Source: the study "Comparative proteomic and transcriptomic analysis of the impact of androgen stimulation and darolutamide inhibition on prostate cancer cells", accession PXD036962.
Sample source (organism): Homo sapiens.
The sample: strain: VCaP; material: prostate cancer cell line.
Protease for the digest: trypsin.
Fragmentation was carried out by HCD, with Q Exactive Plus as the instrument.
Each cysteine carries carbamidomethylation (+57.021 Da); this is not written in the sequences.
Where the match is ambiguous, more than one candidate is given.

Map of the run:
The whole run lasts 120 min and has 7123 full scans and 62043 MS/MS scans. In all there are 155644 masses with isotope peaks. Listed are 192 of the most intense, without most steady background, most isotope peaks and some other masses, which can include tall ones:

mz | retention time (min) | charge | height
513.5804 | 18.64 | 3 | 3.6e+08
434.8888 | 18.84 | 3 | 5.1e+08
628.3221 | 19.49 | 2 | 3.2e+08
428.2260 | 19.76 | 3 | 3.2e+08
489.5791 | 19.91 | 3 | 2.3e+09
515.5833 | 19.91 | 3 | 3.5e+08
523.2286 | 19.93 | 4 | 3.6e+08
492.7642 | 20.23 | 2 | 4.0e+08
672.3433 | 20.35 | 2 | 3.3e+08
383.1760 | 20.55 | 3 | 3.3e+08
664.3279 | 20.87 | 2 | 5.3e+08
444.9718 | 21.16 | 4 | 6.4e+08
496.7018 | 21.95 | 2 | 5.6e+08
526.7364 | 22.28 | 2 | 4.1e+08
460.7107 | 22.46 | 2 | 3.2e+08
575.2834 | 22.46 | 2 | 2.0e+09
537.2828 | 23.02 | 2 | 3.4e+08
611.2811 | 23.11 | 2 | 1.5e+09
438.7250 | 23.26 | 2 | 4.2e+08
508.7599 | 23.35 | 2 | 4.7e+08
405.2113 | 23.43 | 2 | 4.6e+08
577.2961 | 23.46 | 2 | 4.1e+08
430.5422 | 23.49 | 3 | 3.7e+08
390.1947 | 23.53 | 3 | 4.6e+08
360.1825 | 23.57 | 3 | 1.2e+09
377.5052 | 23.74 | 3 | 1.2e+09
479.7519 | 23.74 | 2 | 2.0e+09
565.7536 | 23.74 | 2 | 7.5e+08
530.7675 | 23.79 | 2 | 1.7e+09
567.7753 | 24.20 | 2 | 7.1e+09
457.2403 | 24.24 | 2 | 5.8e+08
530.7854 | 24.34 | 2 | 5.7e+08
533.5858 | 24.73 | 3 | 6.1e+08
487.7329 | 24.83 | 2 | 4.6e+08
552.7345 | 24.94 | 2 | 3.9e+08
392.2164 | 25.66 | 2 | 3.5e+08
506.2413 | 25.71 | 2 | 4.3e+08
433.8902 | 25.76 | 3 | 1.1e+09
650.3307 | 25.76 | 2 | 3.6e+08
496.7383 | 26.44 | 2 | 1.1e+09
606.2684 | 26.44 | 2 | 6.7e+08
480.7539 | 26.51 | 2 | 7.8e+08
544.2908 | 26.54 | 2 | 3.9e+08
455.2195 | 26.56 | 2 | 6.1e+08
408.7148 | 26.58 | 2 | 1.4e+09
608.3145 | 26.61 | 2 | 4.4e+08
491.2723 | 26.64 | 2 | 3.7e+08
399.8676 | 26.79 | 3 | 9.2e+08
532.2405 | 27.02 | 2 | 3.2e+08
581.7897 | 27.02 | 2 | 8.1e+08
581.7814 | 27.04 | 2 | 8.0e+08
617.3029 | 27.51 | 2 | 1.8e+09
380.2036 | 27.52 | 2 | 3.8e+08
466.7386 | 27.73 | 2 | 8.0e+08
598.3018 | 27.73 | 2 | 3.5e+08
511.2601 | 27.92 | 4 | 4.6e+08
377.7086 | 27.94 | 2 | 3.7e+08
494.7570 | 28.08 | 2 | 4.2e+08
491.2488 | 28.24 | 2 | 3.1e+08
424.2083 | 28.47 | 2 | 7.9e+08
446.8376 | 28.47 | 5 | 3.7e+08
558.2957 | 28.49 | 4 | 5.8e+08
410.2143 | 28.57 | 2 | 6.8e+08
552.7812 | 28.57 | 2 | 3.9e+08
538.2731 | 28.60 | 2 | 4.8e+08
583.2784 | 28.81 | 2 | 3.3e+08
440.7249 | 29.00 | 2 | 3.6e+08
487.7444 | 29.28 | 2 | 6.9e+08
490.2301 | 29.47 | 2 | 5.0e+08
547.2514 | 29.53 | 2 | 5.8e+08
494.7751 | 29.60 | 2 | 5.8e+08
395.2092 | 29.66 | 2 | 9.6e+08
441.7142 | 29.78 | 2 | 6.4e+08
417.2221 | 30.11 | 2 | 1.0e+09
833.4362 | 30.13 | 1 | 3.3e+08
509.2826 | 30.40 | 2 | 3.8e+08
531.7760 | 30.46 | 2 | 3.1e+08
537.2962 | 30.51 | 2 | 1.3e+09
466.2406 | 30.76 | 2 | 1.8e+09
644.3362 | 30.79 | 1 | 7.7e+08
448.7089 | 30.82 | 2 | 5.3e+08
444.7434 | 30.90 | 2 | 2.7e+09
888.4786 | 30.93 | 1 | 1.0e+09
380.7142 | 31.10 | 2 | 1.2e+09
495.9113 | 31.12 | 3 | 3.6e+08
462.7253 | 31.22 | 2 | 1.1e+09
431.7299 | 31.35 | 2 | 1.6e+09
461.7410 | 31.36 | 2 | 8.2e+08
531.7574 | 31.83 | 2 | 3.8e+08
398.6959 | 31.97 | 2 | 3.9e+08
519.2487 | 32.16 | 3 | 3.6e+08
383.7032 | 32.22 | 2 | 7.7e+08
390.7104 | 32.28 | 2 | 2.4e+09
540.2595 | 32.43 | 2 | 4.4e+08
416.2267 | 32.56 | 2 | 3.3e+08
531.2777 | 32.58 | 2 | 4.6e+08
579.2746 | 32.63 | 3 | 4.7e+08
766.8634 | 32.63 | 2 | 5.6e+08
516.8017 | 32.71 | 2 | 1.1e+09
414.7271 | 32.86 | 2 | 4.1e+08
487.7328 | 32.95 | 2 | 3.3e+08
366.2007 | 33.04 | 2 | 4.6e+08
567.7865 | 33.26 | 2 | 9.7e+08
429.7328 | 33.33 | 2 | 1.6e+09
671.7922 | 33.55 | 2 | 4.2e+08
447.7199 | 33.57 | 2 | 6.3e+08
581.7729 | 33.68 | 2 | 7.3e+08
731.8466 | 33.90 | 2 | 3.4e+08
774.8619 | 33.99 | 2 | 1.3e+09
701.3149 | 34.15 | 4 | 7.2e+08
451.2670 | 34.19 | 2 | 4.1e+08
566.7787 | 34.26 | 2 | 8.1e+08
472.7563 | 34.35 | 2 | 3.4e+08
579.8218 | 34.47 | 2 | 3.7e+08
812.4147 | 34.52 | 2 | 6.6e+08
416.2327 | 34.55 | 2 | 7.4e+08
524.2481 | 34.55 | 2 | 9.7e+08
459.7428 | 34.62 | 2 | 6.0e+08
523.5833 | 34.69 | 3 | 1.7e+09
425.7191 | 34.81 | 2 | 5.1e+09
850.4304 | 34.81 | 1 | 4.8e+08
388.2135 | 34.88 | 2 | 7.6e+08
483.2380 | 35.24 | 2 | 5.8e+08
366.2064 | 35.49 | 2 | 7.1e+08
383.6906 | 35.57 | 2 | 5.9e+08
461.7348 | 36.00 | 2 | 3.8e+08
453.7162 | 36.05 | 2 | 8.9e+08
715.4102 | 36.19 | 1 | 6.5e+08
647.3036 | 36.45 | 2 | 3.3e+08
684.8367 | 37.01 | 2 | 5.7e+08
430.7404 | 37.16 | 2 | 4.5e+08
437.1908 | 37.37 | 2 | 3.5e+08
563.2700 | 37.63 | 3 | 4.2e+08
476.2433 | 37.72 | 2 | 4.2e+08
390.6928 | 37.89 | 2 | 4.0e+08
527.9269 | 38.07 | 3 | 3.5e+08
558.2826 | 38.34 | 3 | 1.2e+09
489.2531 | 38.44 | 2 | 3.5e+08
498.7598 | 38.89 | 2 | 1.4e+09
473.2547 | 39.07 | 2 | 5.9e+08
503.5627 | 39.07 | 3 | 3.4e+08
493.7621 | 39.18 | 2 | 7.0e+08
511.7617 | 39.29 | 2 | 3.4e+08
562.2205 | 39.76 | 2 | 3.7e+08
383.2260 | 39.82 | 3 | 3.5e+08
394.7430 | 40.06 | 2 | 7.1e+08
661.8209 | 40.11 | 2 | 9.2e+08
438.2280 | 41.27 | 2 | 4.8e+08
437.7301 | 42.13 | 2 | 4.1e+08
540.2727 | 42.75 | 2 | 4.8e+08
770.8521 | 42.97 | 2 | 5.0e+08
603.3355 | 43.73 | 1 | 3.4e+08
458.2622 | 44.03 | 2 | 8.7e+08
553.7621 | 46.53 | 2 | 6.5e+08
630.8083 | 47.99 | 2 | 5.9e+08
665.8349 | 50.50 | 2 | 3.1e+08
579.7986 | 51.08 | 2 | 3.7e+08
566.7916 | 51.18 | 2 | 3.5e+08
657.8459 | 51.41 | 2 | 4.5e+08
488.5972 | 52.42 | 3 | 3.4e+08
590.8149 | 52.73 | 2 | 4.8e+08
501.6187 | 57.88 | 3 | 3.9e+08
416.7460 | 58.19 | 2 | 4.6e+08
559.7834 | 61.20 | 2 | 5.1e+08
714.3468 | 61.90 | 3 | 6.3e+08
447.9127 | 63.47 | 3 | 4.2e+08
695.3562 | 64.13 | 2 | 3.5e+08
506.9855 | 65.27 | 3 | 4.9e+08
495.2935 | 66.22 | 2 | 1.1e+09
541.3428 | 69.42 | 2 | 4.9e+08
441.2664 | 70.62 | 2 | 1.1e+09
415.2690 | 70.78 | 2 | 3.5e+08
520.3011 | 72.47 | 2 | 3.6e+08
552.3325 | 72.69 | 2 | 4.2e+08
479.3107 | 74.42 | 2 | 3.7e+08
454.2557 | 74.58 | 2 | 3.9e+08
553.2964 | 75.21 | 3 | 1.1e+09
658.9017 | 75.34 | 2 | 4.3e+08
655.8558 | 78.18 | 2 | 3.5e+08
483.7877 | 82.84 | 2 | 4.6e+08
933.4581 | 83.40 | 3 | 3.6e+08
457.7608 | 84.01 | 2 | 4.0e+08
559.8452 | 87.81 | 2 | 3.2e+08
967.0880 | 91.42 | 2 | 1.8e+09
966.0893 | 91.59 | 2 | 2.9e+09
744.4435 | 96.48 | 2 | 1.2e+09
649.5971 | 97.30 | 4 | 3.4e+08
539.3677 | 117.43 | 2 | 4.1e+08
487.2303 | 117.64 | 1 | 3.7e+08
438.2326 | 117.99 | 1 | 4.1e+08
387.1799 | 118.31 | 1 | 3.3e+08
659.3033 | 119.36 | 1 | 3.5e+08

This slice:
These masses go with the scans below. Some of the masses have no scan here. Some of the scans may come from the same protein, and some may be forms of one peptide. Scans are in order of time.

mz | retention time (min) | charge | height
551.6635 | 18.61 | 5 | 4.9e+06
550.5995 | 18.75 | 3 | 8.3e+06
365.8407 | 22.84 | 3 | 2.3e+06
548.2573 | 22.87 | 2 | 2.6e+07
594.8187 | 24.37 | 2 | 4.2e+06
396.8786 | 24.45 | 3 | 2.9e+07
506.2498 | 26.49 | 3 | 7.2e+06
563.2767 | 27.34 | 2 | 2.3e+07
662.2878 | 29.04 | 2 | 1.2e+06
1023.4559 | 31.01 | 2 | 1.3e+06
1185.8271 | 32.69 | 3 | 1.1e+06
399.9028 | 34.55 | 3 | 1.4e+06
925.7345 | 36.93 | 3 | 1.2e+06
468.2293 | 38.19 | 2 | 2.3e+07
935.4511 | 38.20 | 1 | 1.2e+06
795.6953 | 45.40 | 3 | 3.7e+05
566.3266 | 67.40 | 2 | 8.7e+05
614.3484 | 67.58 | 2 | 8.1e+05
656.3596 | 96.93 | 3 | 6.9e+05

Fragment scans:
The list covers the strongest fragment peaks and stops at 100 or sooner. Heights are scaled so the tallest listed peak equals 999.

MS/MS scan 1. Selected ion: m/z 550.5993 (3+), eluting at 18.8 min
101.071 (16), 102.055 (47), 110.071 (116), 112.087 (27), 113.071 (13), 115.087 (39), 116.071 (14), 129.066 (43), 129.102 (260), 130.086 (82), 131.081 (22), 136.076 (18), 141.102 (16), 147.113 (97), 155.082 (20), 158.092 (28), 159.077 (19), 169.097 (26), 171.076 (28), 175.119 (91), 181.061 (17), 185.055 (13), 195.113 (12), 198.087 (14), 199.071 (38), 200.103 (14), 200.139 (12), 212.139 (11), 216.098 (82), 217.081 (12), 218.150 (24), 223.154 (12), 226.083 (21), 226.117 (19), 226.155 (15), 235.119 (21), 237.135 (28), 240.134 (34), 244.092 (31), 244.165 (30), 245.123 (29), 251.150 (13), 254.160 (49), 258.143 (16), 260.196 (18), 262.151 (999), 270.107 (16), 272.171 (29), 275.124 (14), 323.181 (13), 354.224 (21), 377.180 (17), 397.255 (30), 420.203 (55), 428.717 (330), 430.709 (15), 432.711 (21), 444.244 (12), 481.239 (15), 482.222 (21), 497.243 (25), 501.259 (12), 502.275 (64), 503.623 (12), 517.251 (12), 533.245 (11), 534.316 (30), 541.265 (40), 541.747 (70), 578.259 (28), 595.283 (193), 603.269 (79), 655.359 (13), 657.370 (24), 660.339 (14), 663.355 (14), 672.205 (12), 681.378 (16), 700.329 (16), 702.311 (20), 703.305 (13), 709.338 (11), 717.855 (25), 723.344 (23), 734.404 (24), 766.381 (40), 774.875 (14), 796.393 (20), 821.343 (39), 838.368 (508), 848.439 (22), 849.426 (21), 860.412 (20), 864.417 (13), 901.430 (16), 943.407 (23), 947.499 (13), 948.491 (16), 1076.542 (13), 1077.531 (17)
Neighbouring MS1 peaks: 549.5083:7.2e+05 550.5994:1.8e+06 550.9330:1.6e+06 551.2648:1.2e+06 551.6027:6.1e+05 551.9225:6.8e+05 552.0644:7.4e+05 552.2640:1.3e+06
Suggested sequence: TNN(+0.98)DKEVNAEHHIK (tentative, 60%); alternatively TNNDKEVN(+0.98)AEHHIK (doubtful, 25%); alternatively none of these (doubtful, 15%)
The peaks do not settle the modification site.
From: Transport and Golgi organization protein 1 homolog (MIA3, Q5JRA6)
Explained peaks (first sequence): 102.055 is imm. E | 110.071 is imm. H | 129.102 is y1-H2O | 130.086 is y1-NH3 | 147.113 is y1 | 198.087 is b2-H2O | 199.071 is b2-NH3 | 216.098 is b2 | 260.196 is y2 | 323.181 is y5-H2O++ | 397.255 is y3 | 534.316 is y4 | 660.339 is y11++ | 663.355 is y5 | 709.338 is y12-NH3++ | 717.855 is y12++ | 734.404 is y6 | 774.875 is y13++ | 848.439 is y7 | 947.499 is y8 | 1076.542 is y9

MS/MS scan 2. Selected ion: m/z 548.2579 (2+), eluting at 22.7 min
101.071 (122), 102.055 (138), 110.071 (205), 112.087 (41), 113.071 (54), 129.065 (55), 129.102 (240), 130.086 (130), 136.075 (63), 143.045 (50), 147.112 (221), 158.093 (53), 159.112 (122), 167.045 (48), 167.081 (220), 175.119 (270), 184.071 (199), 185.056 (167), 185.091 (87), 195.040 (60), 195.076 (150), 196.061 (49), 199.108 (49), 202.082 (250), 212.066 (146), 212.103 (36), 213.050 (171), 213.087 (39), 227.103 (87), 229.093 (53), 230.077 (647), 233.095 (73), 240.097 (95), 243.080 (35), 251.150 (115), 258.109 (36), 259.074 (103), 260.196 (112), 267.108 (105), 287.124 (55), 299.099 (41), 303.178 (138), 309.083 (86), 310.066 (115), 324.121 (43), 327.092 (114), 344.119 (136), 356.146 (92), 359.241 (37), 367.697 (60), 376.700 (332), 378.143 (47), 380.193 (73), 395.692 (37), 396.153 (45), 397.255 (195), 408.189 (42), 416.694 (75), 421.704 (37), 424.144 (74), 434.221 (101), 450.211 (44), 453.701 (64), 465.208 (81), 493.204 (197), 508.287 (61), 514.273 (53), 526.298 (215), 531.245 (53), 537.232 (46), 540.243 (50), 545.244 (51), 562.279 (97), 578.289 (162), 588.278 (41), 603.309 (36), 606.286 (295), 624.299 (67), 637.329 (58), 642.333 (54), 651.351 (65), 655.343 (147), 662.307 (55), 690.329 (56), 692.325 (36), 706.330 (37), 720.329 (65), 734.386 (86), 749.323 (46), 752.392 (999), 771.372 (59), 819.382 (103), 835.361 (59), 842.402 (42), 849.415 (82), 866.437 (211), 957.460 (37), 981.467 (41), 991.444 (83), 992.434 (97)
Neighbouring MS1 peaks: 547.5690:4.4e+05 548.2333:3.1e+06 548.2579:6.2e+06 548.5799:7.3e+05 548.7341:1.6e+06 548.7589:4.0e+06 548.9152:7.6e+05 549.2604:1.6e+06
Suggested sequence: NDNPEEHLK (confident, 99%)
From: Transport and Golgi organization protein 1 homolog (MIA3, Q5JRA6)
Explained peaks: 102.055 is imm. E | 110.071 is imm. H | 129.102 is y1-H2O | 130.086 is y1-NH3 | 147.112 is y1 | 199.108 is PE-CO internal | 202.082 is a2 | 212.066 is b2-H2O | 212.103 is NP internal | 213.050 is b2-NH3 | 227.103 is PE internal | 230.077 is b2 | 251.150 is HL internal | 260.196 is y2 | 267.108 is EH internal | 327.092 is b3-NH3 | 344.119 is b3 | 356.146 is PEE internal | 367.697 is y6-H2O++ | 376.700 is y6++ | 378.143 is EEH-H2O internal | 380.193 is EHL internal | 396.153 is EEH internal | 397.255 is y3 | 424.144 is b4-NH3 | 493.204 is PEEH internal | 508.287 is y4-H2O | 526.298 is y4 | 606.286 is PEEHL internal | 637.329 is y5-H2O | 655.343 is y5 | 734.386 is y6-H2O | 752.392 is y6 | 849.415 is y7-NH3 | 866.437 is y7 | 981.467 is y8

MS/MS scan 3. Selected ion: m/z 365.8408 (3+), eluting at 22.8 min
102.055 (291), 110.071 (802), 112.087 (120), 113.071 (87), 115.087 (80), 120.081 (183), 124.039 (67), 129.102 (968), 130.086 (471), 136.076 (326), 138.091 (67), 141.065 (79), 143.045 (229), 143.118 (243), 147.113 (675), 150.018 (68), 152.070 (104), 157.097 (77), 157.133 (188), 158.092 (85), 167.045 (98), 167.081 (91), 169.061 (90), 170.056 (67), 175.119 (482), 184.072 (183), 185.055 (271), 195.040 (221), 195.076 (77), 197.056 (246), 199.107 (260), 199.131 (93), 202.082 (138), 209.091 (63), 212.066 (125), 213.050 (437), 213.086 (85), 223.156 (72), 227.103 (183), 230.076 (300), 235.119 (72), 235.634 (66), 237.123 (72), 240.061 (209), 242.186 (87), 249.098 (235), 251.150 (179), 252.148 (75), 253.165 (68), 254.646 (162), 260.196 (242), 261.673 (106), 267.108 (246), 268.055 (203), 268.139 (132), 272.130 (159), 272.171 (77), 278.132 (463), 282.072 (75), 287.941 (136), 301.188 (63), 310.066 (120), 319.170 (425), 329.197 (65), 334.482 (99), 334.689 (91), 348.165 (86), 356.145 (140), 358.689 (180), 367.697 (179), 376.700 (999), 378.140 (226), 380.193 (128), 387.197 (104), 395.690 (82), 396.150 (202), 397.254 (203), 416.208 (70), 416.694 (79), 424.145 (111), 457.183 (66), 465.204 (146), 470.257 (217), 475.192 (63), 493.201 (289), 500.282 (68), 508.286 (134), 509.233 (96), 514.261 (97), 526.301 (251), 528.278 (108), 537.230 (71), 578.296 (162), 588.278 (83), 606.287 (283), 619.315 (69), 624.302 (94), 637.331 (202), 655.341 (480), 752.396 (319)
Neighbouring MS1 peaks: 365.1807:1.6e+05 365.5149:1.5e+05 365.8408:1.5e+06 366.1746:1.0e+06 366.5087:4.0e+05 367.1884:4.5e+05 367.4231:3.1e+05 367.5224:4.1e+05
The same neutral mass as scan 2, in a different charge state and at about the same time. The peaks in common include scan 2's b2, y1, y2, y3, y4, y5, y6 and y6++.
Suggested sequence: NDNPEEHLK (confident, 99%)
From: Transport and Golgi organization protein 1 homolog (MIA3, Q5JRA6)
Explained peaks: 102.055 is imm. E | 110.071 is imm. H | 129.102 is y1-H2O | 130.086 is y1-NH3 | 147.113 is y1 | 199.131 is y3++ | 202.082 is a2 | 212.066 is b2-H2O | 213.050 is b2-NH3 | 230.076 is b2 | 242.186 is y2-H2O | 254.646 is y4-H2O++ | 260.196 is y2 | 319.170 is y5-H2O++ | 356.145 is PEE internal | 367.697 is y6-H2O++ | 376.700 is y6++ | 378.140 is EEH-H2O internal | 380.193 is EHL internal | 396.150 is EEH internal | 397.254 is y3 | 424.145 is b4-NH3 | 493.201 is PEEH internal | 508.286 is y4-H2O | 509.233 is EEHL internal | 526.301 is y4 | 606.287 is PEEHL internal | 637.331 is y5-H2O | 655.341 is y5 | 752.396 is y6

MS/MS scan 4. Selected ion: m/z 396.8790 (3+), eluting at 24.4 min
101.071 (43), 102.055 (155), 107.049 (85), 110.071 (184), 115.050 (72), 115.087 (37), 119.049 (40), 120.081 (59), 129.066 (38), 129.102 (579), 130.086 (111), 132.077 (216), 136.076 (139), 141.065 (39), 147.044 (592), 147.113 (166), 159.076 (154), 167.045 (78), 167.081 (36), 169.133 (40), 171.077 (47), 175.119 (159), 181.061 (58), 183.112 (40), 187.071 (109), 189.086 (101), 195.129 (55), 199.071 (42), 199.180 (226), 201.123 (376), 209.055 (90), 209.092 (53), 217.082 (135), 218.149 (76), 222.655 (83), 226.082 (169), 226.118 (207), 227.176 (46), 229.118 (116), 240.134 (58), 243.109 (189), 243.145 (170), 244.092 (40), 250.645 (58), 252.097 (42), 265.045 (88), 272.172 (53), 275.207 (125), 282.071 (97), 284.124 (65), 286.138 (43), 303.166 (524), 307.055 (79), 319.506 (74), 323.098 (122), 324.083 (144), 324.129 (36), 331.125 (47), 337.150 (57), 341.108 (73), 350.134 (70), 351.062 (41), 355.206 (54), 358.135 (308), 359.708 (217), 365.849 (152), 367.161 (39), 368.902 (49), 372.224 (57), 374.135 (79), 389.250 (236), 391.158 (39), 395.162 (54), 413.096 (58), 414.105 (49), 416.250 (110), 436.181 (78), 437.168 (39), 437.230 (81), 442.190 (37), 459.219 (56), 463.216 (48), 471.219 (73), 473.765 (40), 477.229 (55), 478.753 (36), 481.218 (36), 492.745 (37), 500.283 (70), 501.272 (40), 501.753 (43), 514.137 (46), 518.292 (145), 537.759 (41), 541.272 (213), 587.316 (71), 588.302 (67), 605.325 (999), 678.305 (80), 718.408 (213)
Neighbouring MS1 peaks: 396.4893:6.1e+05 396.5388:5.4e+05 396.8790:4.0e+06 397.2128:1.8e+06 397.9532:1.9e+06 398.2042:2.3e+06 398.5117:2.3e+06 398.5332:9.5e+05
Suggested sequence: NQDLISENKK (confident, 99%)
From: Transport and Golgi organization protein 1 homolog (MIA3, Q5JRA6)
Explained peaks: 101.071 is imm. Q | 102.055 is imm. E | 129.102 is y1-H2O | 130.086 is y1-NH3 | 147.113 is y1 | 195.129 is y3++ | 226.082 is b2-NH3 | 243.109 is b2 | 250.645 is y4-H2O++ | 275.207 is y2 | 303.166 is y5++ | 331.125 is SEN internal | 341.108 is b3-NH3 | 358.135 is b3 | 359.708 is y6++ | 372.224 is y3-NH3 | 389.250 is y3 | 416.250 is y7++ | 459.219 is SENK internal | 471.219 is b4 | 473.765 is y8++ | 500.283 is y4-H2O | 518.292 is y4 | 587.316 is y5-H2O | 588.302 is y5-NH3 | 605.325 is y5 | 718.408 is y6

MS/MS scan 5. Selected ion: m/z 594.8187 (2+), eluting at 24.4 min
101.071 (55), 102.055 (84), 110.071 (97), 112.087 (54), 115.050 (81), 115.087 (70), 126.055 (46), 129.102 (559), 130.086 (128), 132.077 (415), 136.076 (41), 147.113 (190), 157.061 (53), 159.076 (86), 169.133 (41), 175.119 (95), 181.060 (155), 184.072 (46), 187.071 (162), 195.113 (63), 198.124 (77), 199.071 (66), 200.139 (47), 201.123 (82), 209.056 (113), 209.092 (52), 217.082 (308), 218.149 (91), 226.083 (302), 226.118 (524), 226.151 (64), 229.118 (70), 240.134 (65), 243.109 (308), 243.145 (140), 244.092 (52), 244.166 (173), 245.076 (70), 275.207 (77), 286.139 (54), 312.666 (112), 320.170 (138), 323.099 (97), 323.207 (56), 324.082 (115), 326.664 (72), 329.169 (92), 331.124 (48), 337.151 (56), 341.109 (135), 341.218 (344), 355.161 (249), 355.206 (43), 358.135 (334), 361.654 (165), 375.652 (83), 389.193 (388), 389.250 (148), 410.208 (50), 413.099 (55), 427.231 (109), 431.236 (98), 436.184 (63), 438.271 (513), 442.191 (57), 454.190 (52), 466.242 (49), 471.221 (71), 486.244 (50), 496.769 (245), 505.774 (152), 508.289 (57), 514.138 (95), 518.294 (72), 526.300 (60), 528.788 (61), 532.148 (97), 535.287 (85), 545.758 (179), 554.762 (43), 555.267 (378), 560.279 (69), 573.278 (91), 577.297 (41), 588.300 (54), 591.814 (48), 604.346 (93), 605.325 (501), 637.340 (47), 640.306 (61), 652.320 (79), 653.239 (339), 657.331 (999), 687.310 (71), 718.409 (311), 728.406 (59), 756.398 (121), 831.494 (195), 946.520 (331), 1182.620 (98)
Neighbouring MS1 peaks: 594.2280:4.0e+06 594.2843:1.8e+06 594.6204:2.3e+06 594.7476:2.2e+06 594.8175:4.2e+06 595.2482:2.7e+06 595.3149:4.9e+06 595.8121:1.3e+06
Same neutral mass as scan 4, at another charge and at about the same time. Recurring here: that scan's b3, b4, y1, y2, y3, y4, y5 and y6.
Suggested sequence: NQDLISENKK (confident, 99%)
From: Transport and Golgi organization protein 1 homolog (MIA3, Q5JRA6)
Explained peaks: 101.071 is imm. Q | 102.055 is imm. E | 129.102 is y1-H2O | 130.086 is y1-NH3 | 147.113 is y1 | 226.083 is b2-NH3 | 243.109 is b2 | 275.207 is y2 | 331.124 is SEN internal | 341.109 is b3-NH3 | 358.135 is b3 | 389.250 is y3 | 454.190 is b4-NH3 | 471.221 is b4 | 518.294 is y4 | 528.788 is y9-H2O++ | 588.300 is y5-NH3 | 605.325 is y5 | 718.409 is y6 | 831.494 is y7 | 946.520 is y8

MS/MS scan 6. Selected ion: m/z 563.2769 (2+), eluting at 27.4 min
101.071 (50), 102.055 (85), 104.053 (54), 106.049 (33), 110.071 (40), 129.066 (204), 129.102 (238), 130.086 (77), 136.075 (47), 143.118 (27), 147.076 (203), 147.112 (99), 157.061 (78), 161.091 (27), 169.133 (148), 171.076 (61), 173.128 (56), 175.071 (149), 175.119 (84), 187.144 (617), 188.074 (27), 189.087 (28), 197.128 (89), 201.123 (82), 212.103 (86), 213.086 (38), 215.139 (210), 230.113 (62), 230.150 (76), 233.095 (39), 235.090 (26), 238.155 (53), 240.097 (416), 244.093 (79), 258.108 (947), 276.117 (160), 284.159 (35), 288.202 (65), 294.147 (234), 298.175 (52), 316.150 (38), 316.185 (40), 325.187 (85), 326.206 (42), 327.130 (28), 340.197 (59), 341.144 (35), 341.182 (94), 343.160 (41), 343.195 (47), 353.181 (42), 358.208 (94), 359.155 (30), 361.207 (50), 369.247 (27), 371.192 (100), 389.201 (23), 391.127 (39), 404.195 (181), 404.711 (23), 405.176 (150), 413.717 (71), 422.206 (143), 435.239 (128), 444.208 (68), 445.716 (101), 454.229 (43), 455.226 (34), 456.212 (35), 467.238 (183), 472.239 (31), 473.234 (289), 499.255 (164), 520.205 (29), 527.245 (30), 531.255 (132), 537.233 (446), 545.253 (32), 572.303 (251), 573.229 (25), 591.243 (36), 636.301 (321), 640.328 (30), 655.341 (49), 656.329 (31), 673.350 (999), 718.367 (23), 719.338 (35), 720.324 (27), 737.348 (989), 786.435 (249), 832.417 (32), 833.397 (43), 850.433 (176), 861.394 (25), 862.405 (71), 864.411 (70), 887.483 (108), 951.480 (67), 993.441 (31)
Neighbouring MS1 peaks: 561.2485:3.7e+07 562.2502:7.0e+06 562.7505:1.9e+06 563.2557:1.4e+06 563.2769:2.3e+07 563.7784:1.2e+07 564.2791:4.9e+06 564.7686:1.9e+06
Suggested sequence: SSTITVDQM(+15.99)K (confident, 99%)
From: Programmed cell death protein 4 (PDCD4, Q53EL6)
Explained peaks: 101.071 is imm. Q | 104.053 is imm. M | 129.102 is y1-H2O | 130.086 is y1-NH3 | 147.076 is a2 | 147.112 is y1 | 157.061 is b2-H2O | 175.071 is b2 | 230.150 is y2-CH4SO | 258.108 is b3-H2O | 276.117 is b3 | 294.147 is y2 | 298.175 is TIT-H2O internal | 316.150 is TVD internal | 316.185 is TIT internal | 343.160 is VDQ internal | 358.208 is y3-CH4SO | 361.207 is a4 | 371.192 is b4-H2O | 389.201 is b4 | 391.127 is DQM(+15.99) internal | 404.195 is y3-H2O | 405.176 is y3-NH3 | 422.206 is y3 | 444.208 is TVDQ internal | 467.238 is y8-H2O++ | 472.239 is b5-H2O | 473.234 is y4-CH4SO | 520.205 is y4-NH3 | 537.233 is y4 | 572.303 is y5-CH4SO | 636.301 is y5 | 673.350 is y6-CH4SO | 719.338 is y6-H2O | 720.324 is y6-NH3 | 737.348 is y6 | 786.435 is y7-CH4SO | 850.433 is y7 | 887.483 is y8-CH4SO | 951.480 is y8

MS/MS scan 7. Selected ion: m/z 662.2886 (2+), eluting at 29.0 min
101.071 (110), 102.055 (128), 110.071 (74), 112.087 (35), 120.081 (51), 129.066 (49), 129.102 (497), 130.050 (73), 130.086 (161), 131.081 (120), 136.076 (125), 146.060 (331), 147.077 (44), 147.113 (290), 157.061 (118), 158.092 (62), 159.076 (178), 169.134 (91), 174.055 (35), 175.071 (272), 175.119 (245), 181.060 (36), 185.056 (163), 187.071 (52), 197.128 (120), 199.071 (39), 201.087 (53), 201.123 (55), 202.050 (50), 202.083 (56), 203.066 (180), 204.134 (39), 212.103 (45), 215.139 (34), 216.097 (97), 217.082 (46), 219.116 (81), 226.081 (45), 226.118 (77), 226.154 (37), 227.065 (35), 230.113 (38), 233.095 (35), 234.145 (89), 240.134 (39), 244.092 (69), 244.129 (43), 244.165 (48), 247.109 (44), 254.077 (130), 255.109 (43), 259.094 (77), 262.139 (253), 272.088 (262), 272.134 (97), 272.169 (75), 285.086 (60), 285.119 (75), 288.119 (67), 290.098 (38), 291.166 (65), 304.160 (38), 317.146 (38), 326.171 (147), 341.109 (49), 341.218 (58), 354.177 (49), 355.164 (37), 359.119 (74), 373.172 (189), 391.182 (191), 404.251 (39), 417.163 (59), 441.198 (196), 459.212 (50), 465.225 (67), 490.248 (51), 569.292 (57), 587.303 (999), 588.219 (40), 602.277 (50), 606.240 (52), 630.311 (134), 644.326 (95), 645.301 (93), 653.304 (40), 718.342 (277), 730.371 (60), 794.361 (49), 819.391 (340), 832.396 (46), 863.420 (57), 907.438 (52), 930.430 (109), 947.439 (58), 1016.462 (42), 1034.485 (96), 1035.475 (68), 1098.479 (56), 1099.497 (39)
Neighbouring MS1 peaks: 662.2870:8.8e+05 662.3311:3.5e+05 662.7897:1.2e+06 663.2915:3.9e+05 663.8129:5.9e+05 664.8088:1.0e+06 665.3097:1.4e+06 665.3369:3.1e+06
Suggested sequence: DSSSQTMPVEDK (confident, 99%)
From: Cip1-interacting zinc finger protein (CIZ1, Q9ULV3)
Explained peaks: 101.071 is imm. Q | 102.055 is imm. E | 129.102 is y1-H2O | 130.086 is y1-NH3 | 147.113 is y1 | 169.134 is PV-CO internal | 175.071 is a2 | 185.056 is b2-H2O | 197.128 is PV internal | 203.066 is b2 | 212.103 is QT-H2O internal | 216.097 is SQ internal | 230.113 is QT internal | 233.095 is TM internal | 244.129 is y2-H2O | 262.139 is y2 | 272.088 is b3-H2O | 290.098 is b3 | 317.146 is SQT internal | 326.171 is PVE internal | 359.119 is b4-H2O | 373.172 is y3-H2O | 391.182 is y3 | 441.198 is PVED internal | 465.225 is y8-H2O++ | 490.248 is y4 | 569.292 is y5-H2O | 587.303 is y5 | 606.240 is b6 | 718.342 is y6 | 819.391 is y7 | 930.430 is y8-NH3 | 1016.462 is y9-H2O | 1034.485 is y9

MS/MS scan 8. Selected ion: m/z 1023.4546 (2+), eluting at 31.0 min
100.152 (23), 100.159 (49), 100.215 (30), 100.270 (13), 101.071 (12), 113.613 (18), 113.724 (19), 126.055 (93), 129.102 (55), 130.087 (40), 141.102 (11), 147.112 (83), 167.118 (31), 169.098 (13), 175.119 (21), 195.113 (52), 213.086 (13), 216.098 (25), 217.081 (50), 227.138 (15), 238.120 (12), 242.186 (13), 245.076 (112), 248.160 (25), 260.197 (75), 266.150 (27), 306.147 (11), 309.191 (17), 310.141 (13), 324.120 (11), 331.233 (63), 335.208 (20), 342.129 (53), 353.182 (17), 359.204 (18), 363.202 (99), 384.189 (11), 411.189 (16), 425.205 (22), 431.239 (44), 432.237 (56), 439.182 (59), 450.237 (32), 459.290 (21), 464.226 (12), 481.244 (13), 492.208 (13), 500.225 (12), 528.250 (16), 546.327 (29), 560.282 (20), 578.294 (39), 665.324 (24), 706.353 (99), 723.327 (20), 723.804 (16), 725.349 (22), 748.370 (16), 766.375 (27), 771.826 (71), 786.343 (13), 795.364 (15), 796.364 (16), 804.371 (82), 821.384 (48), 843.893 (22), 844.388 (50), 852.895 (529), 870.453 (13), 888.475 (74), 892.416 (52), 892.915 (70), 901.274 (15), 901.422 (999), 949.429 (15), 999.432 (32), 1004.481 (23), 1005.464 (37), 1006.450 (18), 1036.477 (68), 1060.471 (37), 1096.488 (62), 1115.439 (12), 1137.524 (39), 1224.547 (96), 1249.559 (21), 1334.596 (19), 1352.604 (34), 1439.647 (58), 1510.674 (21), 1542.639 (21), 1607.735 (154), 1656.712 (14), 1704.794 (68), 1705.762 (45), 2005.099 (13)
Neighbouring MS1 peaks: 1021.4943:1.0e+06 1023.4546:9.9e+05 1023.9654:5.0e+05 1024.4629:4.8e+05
Suggested sequence: DEPPPASQSTSQDCSQALK (confident, 99%)
From: Transport and Golgi organization protein 1 homolog (MIA3, Q5JRA6)
Explained peaks: 101.071 is imm. Q | 129.102 is y1-H2O | 130.087 is y1-NH3 | 141.102 is PA-CO internal | 147.112 is y1 | 167.118 is PP-CO internal | 169.098 is PA internal | 195.113 is PP internal | 216.098 is SQ internal | 217.081 is a2 | 242.186 is y2-H2O | 245.076 is b2 | 260.197 is y2 | 266.150 is PPA internal | 324.120 is b3-H2O | 331.233 is y3 | 342.129 is b3 | 353.182 is PPAS internal | 363.202 is PPPA internal | 384.189 is PASQ internal | 411.189 is a4 | 439.182 is b4 | 450.237 is PPPAS internal | 459.290 is y4 | 546.327 is y5 | 578.294 is PPPASQ internal | 706.353 is y6 | 795.364 is y15-H2O++ | 804.371 is y15++ | 821.384 is y7 | 843.893 is y16-H2O++ | 844.388 is y16-NH3++ | 852.895 is y16++ | 892.416 is y17-H2O++ | 892.915 is y17-NH3++ | 901.422 is y17++ | 949.429 is y8 | 1036.477 is y9 | 1137.524 is y10 | 1224.547 is y11 | 1334.596 is y12-H2O | 1352.604 is y12 | 1439.647 is y13 | 1510.674 is y14 | 1607.735 is y15 | 1704.794 is y16

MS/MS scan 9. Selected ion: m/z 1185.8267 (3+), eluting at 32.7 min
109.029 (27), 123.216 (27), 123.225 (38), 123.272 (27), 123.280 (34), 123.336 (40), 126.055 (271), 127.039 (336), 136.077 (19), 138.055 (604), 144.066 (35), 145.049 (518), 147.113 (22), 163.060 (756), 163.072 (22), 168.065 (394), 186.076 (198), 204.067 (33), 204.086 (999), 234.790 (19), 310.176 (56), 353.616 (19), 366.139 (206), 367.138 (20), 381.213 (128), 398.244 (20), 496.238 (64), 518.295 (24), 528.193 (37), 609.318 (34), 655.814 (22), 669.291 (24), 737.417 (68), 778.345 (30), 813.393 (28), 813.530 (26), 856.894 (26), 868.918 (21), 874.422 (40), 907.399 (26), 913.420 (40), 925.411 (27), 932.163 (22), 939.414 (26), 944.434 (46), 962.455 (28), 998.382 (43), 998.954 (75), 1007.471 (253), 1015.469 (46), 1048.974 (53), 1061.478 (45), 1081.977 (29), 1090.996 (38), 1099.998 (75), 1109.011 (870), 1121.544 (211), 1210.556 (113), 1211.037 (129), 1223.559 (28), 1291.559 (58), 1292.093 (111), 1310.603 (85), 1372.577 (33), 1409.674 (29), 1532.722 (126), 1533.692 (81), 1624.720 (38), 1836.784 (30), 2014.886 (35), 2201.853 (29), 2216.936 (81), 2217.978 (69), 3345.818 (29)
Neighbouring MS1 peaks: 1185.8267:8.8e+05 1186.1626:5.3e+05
Suggested sequence: TSN(+1540.53)SSQVSNEQDKIDAYK isolated at M+1 (fairly confident, 90%)
From: Transport and Golgi organization protein 1 homolog (MIA3, Q5JRA6)
Explained peaks: 136.077 is imm. Y | 138.055 is HexNAc fragment | 144.066 is HexNAc fragment | 147.113 is y1 | 168.065 is HexNAc-2H2O | 186.076 is HexNAc-H2O | 204.086 is HexNAc | 310.176 is y2 | 366.139 is HexHexNAc | 381.213 is y3 | 496.238 is y4 | 528.193 is Hex2HexNAc | 609.318 is y5 | 655.814 is y11++ | 737.417 is y6 | 913.420 is y16++ | 925.411 is b17-H2O++ | 1007.471 is Y0++ | 1109.011 is Y1++ | 1210.556 is Y2++ | 1291.559 is Y3++ | 1310.603 is y11 | 1372.577 is Y4++ | 1409.674 is y12

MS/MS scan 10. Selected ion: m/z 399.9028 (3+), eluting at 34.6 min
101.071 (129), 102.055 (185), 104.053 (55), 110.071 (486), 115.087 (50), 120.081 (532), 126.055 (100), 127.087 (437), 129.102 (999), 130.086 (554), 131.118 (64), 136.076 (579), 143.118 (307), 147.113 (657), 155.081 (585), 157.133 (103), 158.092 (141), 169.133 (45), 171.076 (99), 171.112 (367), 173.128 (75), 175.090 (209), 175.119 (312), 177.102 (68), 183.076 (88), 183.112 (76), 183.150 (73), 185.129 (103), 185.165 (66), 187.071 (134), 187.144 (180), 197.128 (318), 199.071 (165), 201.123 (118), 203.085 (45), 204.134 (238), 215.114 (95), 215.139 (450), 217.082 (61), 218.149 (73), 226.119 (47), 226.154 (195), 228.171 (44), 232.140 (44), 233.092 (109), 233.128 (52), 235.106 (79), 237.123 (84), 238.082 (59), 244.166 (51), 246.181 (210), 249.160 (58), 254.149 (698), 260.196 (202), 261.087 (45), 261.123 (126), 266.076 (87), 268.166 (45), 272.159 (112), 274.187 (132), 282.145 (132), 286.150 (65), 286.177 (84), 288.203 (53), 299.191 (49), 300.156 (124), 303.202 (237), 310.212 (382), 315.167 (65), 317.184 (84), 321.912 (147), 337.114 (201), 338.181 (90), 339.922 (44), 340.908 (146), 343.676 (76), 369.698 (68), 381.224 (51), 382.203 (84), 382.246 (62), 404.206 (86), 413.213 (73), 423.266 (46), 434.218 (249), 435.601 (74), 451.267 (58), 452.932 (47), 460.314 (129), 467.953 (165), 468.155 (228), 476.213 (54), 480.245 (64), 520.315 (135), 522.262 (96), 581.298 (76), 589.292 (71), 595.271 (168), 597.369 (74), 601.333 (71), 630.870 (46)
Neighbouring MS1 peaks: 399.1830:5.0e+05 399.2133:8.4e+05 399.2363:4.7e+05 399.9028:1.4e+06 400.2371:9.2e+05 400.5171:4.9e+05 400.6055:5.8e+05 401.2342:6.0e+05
Suggested sequence: KNSSALHSLLK (confident, 98%)
From: Protein virilizer homolog (VIRMA, Q69YN4)
Explained peaks: 110.071 is imm. H | 129.102 is y1-H2O | 130.086 is y1-NH3 | 147.113 is y1 | 187.144 is y3++ | 226.119 is b2-NH3 | 260.196 is y2 | 299.191 is y5++ | 369.698 is b7++ | 382.246 is y7-H2O++ | 404.206 is b8-H2O++ | 413.213 is b8++ | 460.314 is y4 | 597.369 is y5 | 601.333 is b6

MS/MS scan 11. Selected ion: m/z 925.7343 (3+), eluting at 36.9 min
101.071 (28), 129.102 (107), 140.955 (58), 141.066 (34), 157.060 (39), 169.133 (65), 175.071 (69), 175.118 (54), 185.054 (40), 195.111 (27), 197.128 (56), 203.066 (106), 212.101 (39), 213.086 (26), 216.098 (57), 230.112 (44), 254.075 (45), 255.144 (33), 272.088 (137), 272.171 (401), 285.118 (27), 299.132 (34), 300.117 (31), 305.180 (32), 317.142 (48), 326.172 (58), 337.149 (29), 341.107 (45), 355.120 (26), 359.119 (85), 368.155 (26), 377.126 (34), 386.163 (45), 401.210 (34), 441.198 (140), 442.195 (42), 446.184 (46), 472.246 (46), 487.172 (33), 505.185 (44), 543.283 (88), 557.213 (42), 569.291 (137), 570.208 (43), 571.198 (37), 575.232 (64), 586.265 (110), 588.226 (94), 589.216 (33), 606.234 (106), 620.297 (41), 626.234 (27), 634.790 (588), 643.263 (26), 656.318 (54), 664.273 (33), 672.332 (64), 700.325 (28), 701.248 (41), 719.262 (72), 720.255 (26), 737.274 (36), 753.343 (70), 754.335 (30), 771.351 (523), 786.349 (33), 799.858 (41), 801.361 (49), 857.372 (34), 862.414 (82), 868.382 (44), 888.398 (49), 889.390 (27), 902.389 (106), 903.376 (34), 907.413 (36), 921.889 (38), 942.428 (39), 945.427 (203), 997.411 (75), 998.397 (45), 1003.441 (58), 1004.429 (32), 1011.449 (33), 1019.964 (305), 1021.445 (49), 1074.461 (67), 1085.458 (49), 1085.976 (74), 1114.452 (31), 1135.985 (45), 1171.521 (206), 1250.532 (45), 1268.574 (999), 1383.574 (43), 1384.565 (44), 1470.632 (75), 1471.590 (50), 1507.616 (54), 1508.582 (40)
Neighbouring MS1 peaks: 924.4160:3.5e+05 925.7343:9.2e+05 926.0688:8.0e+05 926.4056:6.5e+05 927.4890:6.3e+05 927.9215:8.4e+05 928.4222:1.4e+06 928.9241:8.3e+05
Suggested sequence: DSSSQTMPVEDKSDPPEGSEEAAEPR (confident, 99%)
From: Cip1-interacting zinc finger protein (CIZ1, Q9ULV3)
Explained peaks: 101.071 is imm. Q | 169.133 is PV-CO internal | 175.071 is a2 | 175.118 is y1 | 185.054 is b2-H2O | 195.111 is PP internal | 197.128 is PV internal | 203.066 is b2 | 212.101 is QT-H2O internal | 213.086 is DP internal | 216.098 is SQ internal | 230.112 is QT internal | 255.144 is y2-NH3 | 272.088 is b3-H2O | 272.171 is y2 | 299.132 is SQT-H2O internal | 300.117 is SDP internal | 317.142 is SQT internal | 326.172 is PVE internal | 359.119 is b4-H2O | 377.126 is b4 | 401.210 is y3 | 441.198 is PVED internal | 446.184 is DKSD internal | 472.246 is y4 | 487.172 is b5-H2O | 505.185 is b5 | 543.283 is y5 | 569.291 is PVEDK internal | 586.265 is y11++ | 588.226 is b6-H2O | 589.216 is b6-NH3 | 606.234 is b6 | 634.790 is y12++ | 672.332 is y6 | 719.262 is b7-H2O | 720.255 is b7-NH3 | 737.274 is b7 | 799.858 is y15++ | 801.361 is y7 | 857.372 is y16++ | 888.398 is y8 | 921.889 is y17++ | 945.427 is y9 | 1011.449 is y19-NH3++ | 1019.964 is y19++ | 1074.461 is y10 | 1171.521 is y11 | 1268.574 is y12 | 1470.632 is y14 | 1507.616 is b14

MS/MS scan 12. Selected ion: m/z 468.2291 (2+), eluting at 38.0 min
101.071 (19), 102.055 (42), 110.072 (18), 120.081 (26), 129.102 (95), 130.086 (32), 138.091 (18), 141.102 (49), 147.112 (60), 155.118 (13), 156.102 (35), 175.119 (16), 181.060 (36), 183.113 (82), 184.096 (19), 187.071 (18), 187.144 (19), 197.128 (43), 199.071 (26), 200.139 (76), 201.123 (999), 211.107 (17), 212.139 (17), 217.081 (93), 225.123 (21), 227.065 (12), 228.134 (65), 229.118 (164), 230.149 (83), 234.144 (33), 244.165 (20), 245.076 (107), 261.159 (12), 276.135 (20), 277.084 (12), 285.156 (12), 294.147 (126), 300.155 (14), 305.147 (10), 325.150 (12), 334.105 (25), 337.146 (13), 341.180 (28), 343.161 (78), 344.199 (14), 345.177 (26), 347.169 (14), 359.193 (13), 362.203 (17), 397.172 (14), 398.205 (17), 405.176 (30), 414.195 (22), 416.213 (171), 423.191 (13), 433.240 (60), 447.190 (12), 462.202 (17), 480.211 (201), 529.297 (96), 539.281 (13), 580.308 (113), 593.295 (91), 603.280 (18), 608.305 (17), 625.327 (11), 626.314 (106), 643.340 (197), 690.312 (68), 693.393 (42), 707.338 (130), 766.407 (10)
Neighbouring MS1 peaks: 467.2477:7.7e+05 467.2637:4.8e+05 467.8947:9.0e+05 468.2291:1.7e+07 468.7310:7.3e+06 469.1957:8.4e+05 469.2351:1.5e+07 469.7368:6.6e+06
Suggested sequence: DLNLGEM(+15.99)K (confident, 99%)
From: Programmed cell death protein 4 (PDCD4, Q53EL6)
Explained peaks: 102.055 is imm. E | 129.102 is y1-H2O | 130.086 is y1-NH3 | 147.112 is y1 | 187.071 is GE internal | 200.139 is LN-CO internal | 201.123 is a2 | 211.107 is b2-H2O | 228.134 is LN internal | 229.118 is b2 | 230.149 is y2-CH4SO | 276.135 is y2-H2O | 277.084 is EM(+15.99) internal | 285.156 is NLG internal | 294.147 is y2 | 300.155 is LGE internal | 325.150 is b3-H2O | 334.105 is GEM(+15.99) internal | 343.161 is b3 | 359.193 is y3-CH4SO | 405.176 is y3-H2O | 414.195 is NLGE internal | 416.213 is y4-CH4SO | 423.191 is y3 | 447.190 is LGEM(+15.99) internal | 462.202 is y4-H2O | 480.211 is y4 | 529.297 is y5-CH4SO | 593.295 is y5 | 643.340 is y6-CH4SO | 690.312 is y6-NH3 | 707.338 is y6

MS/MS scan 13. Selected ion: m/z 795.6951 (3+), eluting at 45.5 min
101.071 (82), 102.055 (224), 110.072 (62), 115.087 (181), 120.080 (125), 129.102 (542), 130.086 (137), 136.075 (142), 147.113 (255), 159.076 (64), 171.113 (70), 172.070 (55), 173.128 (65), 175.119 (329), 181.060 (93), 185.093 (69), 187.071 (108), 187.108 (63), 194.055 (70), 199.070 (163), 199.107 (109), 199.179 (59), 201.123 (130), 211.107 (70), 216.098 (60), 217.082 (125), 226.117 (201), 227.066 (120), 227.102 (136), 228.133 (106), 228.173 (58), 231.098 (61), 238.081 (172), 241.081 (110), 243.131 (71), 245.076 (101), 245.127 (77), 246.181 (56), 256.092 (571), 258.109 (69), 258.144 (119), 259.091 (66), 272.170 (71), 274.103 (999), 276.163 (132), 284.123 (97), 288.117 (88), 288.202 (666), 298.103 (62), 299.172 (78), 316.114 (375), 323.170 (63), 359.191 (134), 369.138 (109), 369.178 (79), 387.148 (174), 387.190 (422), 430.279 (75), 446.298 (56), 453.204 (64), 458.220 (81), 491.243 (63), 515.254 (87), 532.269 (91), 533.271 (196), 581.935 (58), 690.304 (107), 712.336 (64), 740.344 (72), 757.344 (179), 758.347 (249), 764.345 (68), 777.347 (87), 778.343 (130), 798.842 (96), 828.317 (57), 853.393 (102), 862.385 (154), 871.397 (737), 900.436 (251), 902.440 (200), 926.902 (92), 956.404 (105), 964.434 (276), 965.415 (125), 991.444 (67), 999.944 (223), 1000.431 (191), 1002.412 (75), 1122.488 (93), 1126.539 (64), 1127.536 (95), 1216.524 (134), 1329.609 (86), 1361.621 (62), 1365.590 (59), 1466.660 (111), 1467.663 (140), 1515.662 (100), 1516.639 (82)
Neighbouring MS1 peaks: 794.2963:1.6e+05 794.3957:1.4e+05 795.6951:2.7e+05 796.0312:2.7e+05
Suggested sequence: (+27.99)-TSGLAGEPEGELSKEDHENTEK (fairly confident, 90%)
From: Transport and Golgi organization protein 1 homolog (MIA3, Q5JRA6)
Explained peaks: 102.055 is a1 | 110.072 is imm. H | 129.102 is y1-H2O | 130.086 is y1-NH3 | 147.113 is y1 | 199.070 is b2-H2O | 217.082 is b2 | 256.092 is b3-H2O | 258.109 is AGE internal | 258.144 is y2-H2O | 274.103 is b3 | 284.123 is GEP internal | 298.103 is EGE-H2O internal | 299.172 is GLAG internal | 316.114 is EGE internal | 359.191 is y3-H2O | 369.178 is b4-H2O | 387.190 is b4 | 458.220 is b5 | 491.243 is y4 | 515.254 is b6 | 757.344 is y6 | 758.347 is y13++ | 862.385 is y15-H2O++ | 871.397 is y15++ | 926.902 is y16-H2O++ | 964.434 is y17++ | 991.444 is y18-NH3++ | 999.944 is y18++ | 1216.524 is y10 | 1329.609 is y11

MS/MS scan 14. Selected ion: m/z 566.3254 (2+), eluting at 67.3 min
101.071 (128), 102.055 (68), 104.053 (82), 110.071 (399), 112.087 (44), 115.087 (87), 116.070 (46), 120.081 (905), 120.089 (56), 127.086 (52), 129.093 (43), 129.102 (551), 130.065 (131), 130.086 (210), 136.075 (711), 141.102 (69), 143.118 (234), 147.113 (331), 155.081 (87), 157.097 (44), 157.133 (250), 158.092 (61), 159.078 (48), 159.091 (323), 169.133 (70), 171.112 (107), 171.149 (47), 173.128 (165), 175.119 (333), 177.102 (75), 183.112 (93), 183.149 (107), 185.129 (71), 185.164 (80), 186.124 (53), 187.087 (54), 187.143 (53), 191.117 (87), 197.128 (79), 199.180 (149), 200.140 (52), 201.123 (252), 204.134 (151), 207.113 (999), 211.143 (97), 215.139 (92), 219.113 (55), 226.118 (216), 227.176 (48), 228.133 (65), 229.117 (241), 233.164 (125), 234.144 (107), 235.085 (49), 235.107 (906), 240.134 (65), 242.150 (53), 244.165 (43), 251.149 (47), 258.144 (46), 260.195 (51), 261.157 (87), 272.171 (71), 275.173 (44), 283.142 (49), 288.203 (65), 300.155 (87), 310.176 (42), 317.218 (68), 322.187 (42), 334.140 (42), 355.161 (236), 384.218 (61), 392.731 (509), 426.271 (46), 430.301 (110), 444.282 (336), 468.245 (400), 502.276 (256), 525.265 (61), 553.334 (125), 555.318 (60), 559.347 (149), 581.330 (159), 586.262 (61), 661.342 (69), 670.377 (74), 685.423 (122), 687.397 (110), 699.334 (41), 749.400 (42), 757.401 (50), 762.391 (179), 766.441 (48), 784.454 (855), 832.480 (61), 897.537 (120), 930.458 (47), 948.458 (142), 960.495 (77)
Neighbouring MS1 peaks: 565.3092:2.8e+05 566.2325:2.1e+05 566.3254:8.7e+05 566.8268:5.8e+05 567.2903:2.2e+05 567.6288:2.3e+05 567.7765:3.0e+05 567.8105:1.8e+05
Suggested sequence: AYLPQELLGK (confident, 99%)
From: Small ribosomal subunit protein mS29 (DAP3, P51398)
Explained peaks: 101.071 is imm. Q | 102.055 is imm. E | 129.102 is y1-H2O | 130.086 is y1-NH3 | 136.075 is imm. Y | 147.113 is y1 | 186.124 is y2-H2O | 204.134 is y2 | 207.113 is a2 | 235.107 is b2 | 317.218 is y3 | 355.161 is PQE internal | 384.218 is y7-NH3++ | 392.731 is y7++ | 430.301 is y4 | 468.245 is LPQE internal | 559.347 is y5 | 581.330 is PQELL internal | 670.377 is y6-NH3 | 687.397 is y6 | 766.441 is y7-H2O | 784.454 is y7 | 897.537 is y8

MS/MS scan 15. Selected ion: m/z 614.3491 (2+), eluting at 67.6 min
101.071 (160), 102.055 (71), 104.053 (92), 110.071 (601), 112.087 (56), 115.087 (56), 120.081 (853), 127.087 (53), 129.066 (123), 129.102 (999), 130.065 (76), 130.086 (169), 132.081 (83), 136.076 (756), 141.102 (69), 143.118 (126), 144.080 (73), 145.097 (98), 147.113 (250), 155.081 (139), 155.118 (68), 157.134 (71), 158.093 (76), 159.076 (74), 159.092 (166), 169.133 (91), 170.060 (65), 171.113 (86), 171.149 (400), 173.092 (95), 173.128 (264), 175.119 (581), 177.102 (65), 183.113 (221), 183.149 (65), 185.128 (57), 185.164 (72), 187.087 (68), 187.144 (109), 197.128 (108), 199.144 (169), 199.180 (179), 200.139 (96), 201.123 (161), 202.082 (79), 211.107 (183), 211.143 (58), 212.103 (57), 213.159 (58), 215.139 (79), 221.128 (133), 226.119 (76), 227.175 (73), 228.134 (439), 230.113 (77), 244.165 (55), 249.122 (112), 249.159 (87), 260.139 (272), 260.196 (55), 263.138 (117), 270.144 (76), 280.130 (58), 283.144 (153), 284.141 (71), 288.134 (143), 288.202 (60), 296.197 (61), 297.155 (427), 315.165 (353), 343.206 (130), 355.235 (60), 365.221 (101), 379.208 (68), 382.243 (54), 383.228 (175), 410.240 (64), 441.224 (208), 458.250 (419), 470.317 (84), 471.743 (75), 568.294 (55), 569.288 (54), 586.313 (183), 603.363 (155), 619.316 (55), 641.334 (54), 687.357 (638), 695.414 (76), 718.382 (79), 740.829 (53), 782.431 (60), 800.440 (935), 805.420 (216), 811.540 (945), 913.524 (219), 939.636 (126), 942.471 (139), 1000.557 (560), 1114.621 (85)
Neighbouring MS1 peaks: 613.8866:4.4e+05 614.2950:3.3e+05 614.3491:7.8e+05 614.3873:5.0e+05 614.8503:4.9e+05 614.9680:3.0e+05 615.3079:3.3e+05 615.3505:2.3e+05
Suggested sequence: LNSILTQPWR (confident, 99%)
From: Protein virilizer homolog (VIRMA, Q69YN4)
Explained peaks: 101.071 is imm. Q | 112.087 is imm. R-NH3 | 158.093 is y1-NH3 | 159.092 is imm. W | 175.119 is y1 | 200.139 is a2 | 211.107 is b2-NH3 | 228.134 is b2 | 297.155 is b3-H2O | 315.165 is b3 | 410.240 is b4-H2O | 441.224 is y3-NH3 | 458.250 is y3 | 568.294 is y4-H2O | 569.288 is y4-NH3 | 586.313 is y4 | 687.357 is y5 | 782.431 is y6-H2O | 800.440 is y6 | 913.524 is y7 | 1000.557 is y8

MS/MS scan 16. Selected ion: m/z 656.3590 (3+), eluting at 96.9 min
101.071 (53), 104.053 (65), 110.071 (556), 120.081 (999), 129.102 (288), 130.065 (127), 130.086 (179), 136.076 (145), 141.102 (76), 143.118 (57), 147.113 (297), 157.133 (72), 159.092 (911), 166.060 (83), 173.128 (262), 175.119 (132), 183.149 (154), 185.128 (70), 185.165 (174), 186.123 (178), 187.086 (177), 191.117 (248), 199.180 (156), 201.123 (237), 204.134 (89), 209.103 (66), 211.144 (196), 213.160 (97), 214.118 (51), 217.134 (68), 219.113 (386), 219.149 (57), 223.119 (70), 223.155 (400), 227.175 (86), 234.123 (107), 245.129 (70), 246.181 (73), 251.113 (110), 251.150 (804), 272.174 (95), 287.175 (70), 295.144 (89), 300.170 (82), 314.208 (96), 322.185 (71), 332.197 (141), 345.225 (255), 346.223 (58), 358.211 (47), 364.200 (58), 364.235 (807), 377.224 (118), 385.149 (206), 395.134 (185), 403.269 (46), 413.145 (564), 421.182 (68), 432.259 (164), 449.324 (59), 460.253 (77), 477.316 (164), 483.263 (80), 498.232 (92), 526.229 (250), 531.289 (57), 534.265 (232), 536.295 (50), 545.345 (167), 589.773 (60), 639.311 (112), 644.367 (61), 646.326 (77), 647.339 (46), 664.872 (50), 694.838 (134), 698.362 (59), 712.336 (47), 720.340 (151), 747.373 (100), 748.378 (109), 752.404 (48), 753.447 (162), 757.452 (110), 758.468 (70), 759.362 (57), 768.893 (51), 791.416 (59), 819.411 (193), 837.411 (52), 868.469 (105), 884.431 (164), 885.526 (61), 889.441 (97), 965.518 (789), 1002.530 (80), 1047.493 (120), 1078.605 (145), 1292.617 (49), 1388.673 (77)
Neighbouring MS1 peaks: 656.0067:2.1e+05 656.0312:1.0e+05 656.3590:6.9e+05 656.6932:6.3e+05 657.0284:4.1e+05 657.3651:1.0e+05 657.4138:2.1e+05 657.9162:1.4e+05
Suggested sequence: (-17.03)-QDWLILHIPDAHLWVK (confident, 99%)
From: Small ribosomal subunit protein mS29 (DAP3, P51398)
Explained peaks: 101.071 is imm. Q | 110.071 is imm. H | 129.102 is y1-H2O | 130.086 is y1-NH3 | 147.113 is y1 | 159.092 is imm. W | 246.181 is y2 | 322.185 is AHL internal | 364.235 is ILH internal | 377.224 is y6++ | 385.149 is a3 | 395.134 is b3-H2O | 413.145 is b3 | 421.182 is PDAH internal | 432.259 is y3 | 477.316 is LILH internal | 483.263 is y8++ | 498.232 is a4 | 526.229 is b4 | 531.289 is y9-NH3++ | 534.265 is PDAHL internal | 536.295 is HLWV internal | 545.345 is y4 | 639.311 is b5 | 664.872 is y11++ | 720.340 is PDAHLW internal | 752.404 is b6 | 753.447 is y6 | 868.469 is y7 | 965.518 is y8 | 1002.530 is b8 | 1078.605 is y9

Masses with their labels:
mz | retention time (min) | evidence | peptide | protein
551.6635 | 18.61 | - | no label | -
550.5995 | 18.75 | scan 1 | TNN(+0.98)DKEVNAEHHIK (site uncertain) | MIA3
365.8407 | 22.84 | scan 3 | NDNPEEHLK | MIA3
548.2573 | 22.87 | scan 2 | NDNPEEHLK | MIA3
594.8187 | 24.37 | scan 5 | NQDLISENKK | MIA3
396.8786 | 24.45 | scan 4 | NQDLISENKK | MIA3
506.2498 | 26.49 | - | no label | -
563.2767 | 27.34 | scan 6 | SSTITVDQM(+15.99)K | PDCD4
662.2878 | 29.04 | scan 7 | DSSSQTMPVEDK | CIZ1
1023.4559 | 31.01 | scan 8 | DEPPPASQSTSQDCSQALK | MIA3
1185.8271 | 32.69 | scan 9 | TSN(+1540.53)SSQVSNEQDKIDAYK isolated at M+1 | MIA3
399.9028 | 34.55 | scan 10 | KNSSALHSLLK | VIRMA
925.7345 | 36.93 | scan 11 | DSSSQTMPVEDKSDPPEGSEEAAEPR | CIZ1
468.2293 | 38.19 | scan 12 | DLNLGEM(+15.99)K | PDCD4
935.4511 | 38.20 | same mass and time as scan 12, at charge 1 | DLNLGEM(+15.99)K | PDCD4
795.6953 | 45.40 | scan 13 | (+27.99)-TSGLAGEPEGELSKEDHENTEK | MIA3
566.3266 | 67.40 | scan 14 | AYLPQELLGK | DAP3
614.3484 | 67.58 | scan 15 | LNSILTQPWR | VIRMA
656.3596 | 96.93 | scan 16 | (-17.03)-QDWLILHIPDAHLWVK | DAP3

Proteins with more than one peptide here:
- Scans 1, 2, 3, 4, 5, 8, 9 and 13: 6 peptides of Transport and Golgi organization protein 1 homolog (MIA3, Q5JRA6). These scans cover residues 248-265, 452-465, 855-885, 1300-1309 and 1886-1904 of its 1907 residues.
- Scans 6 and 12: 2 peptides of Programmed cell death protein 4 (PDCD4, Q53EL6). These scans cover residues 190-197 and 393-402 of its 469 residues.
- Scans 7 and 11: 2 peptides of Cip1-interacting zinc finger protein (CIZ1, Q9ULV3). These scans cover residues 197-222 of its 898 residues.
- Scans 10 and 15: 2 peptides of Protein virilizer homolog (VIRMA, Q69YN4). These scans cover residues 979-988 and 1370-1380 of its 1812 residues.
- Scans 14 and 16: 2 peptides of Small ribosomal subunit protein mS29 (DAP3, P51398). These scans cover residues 148-163 and 322-331 of its 398 residues.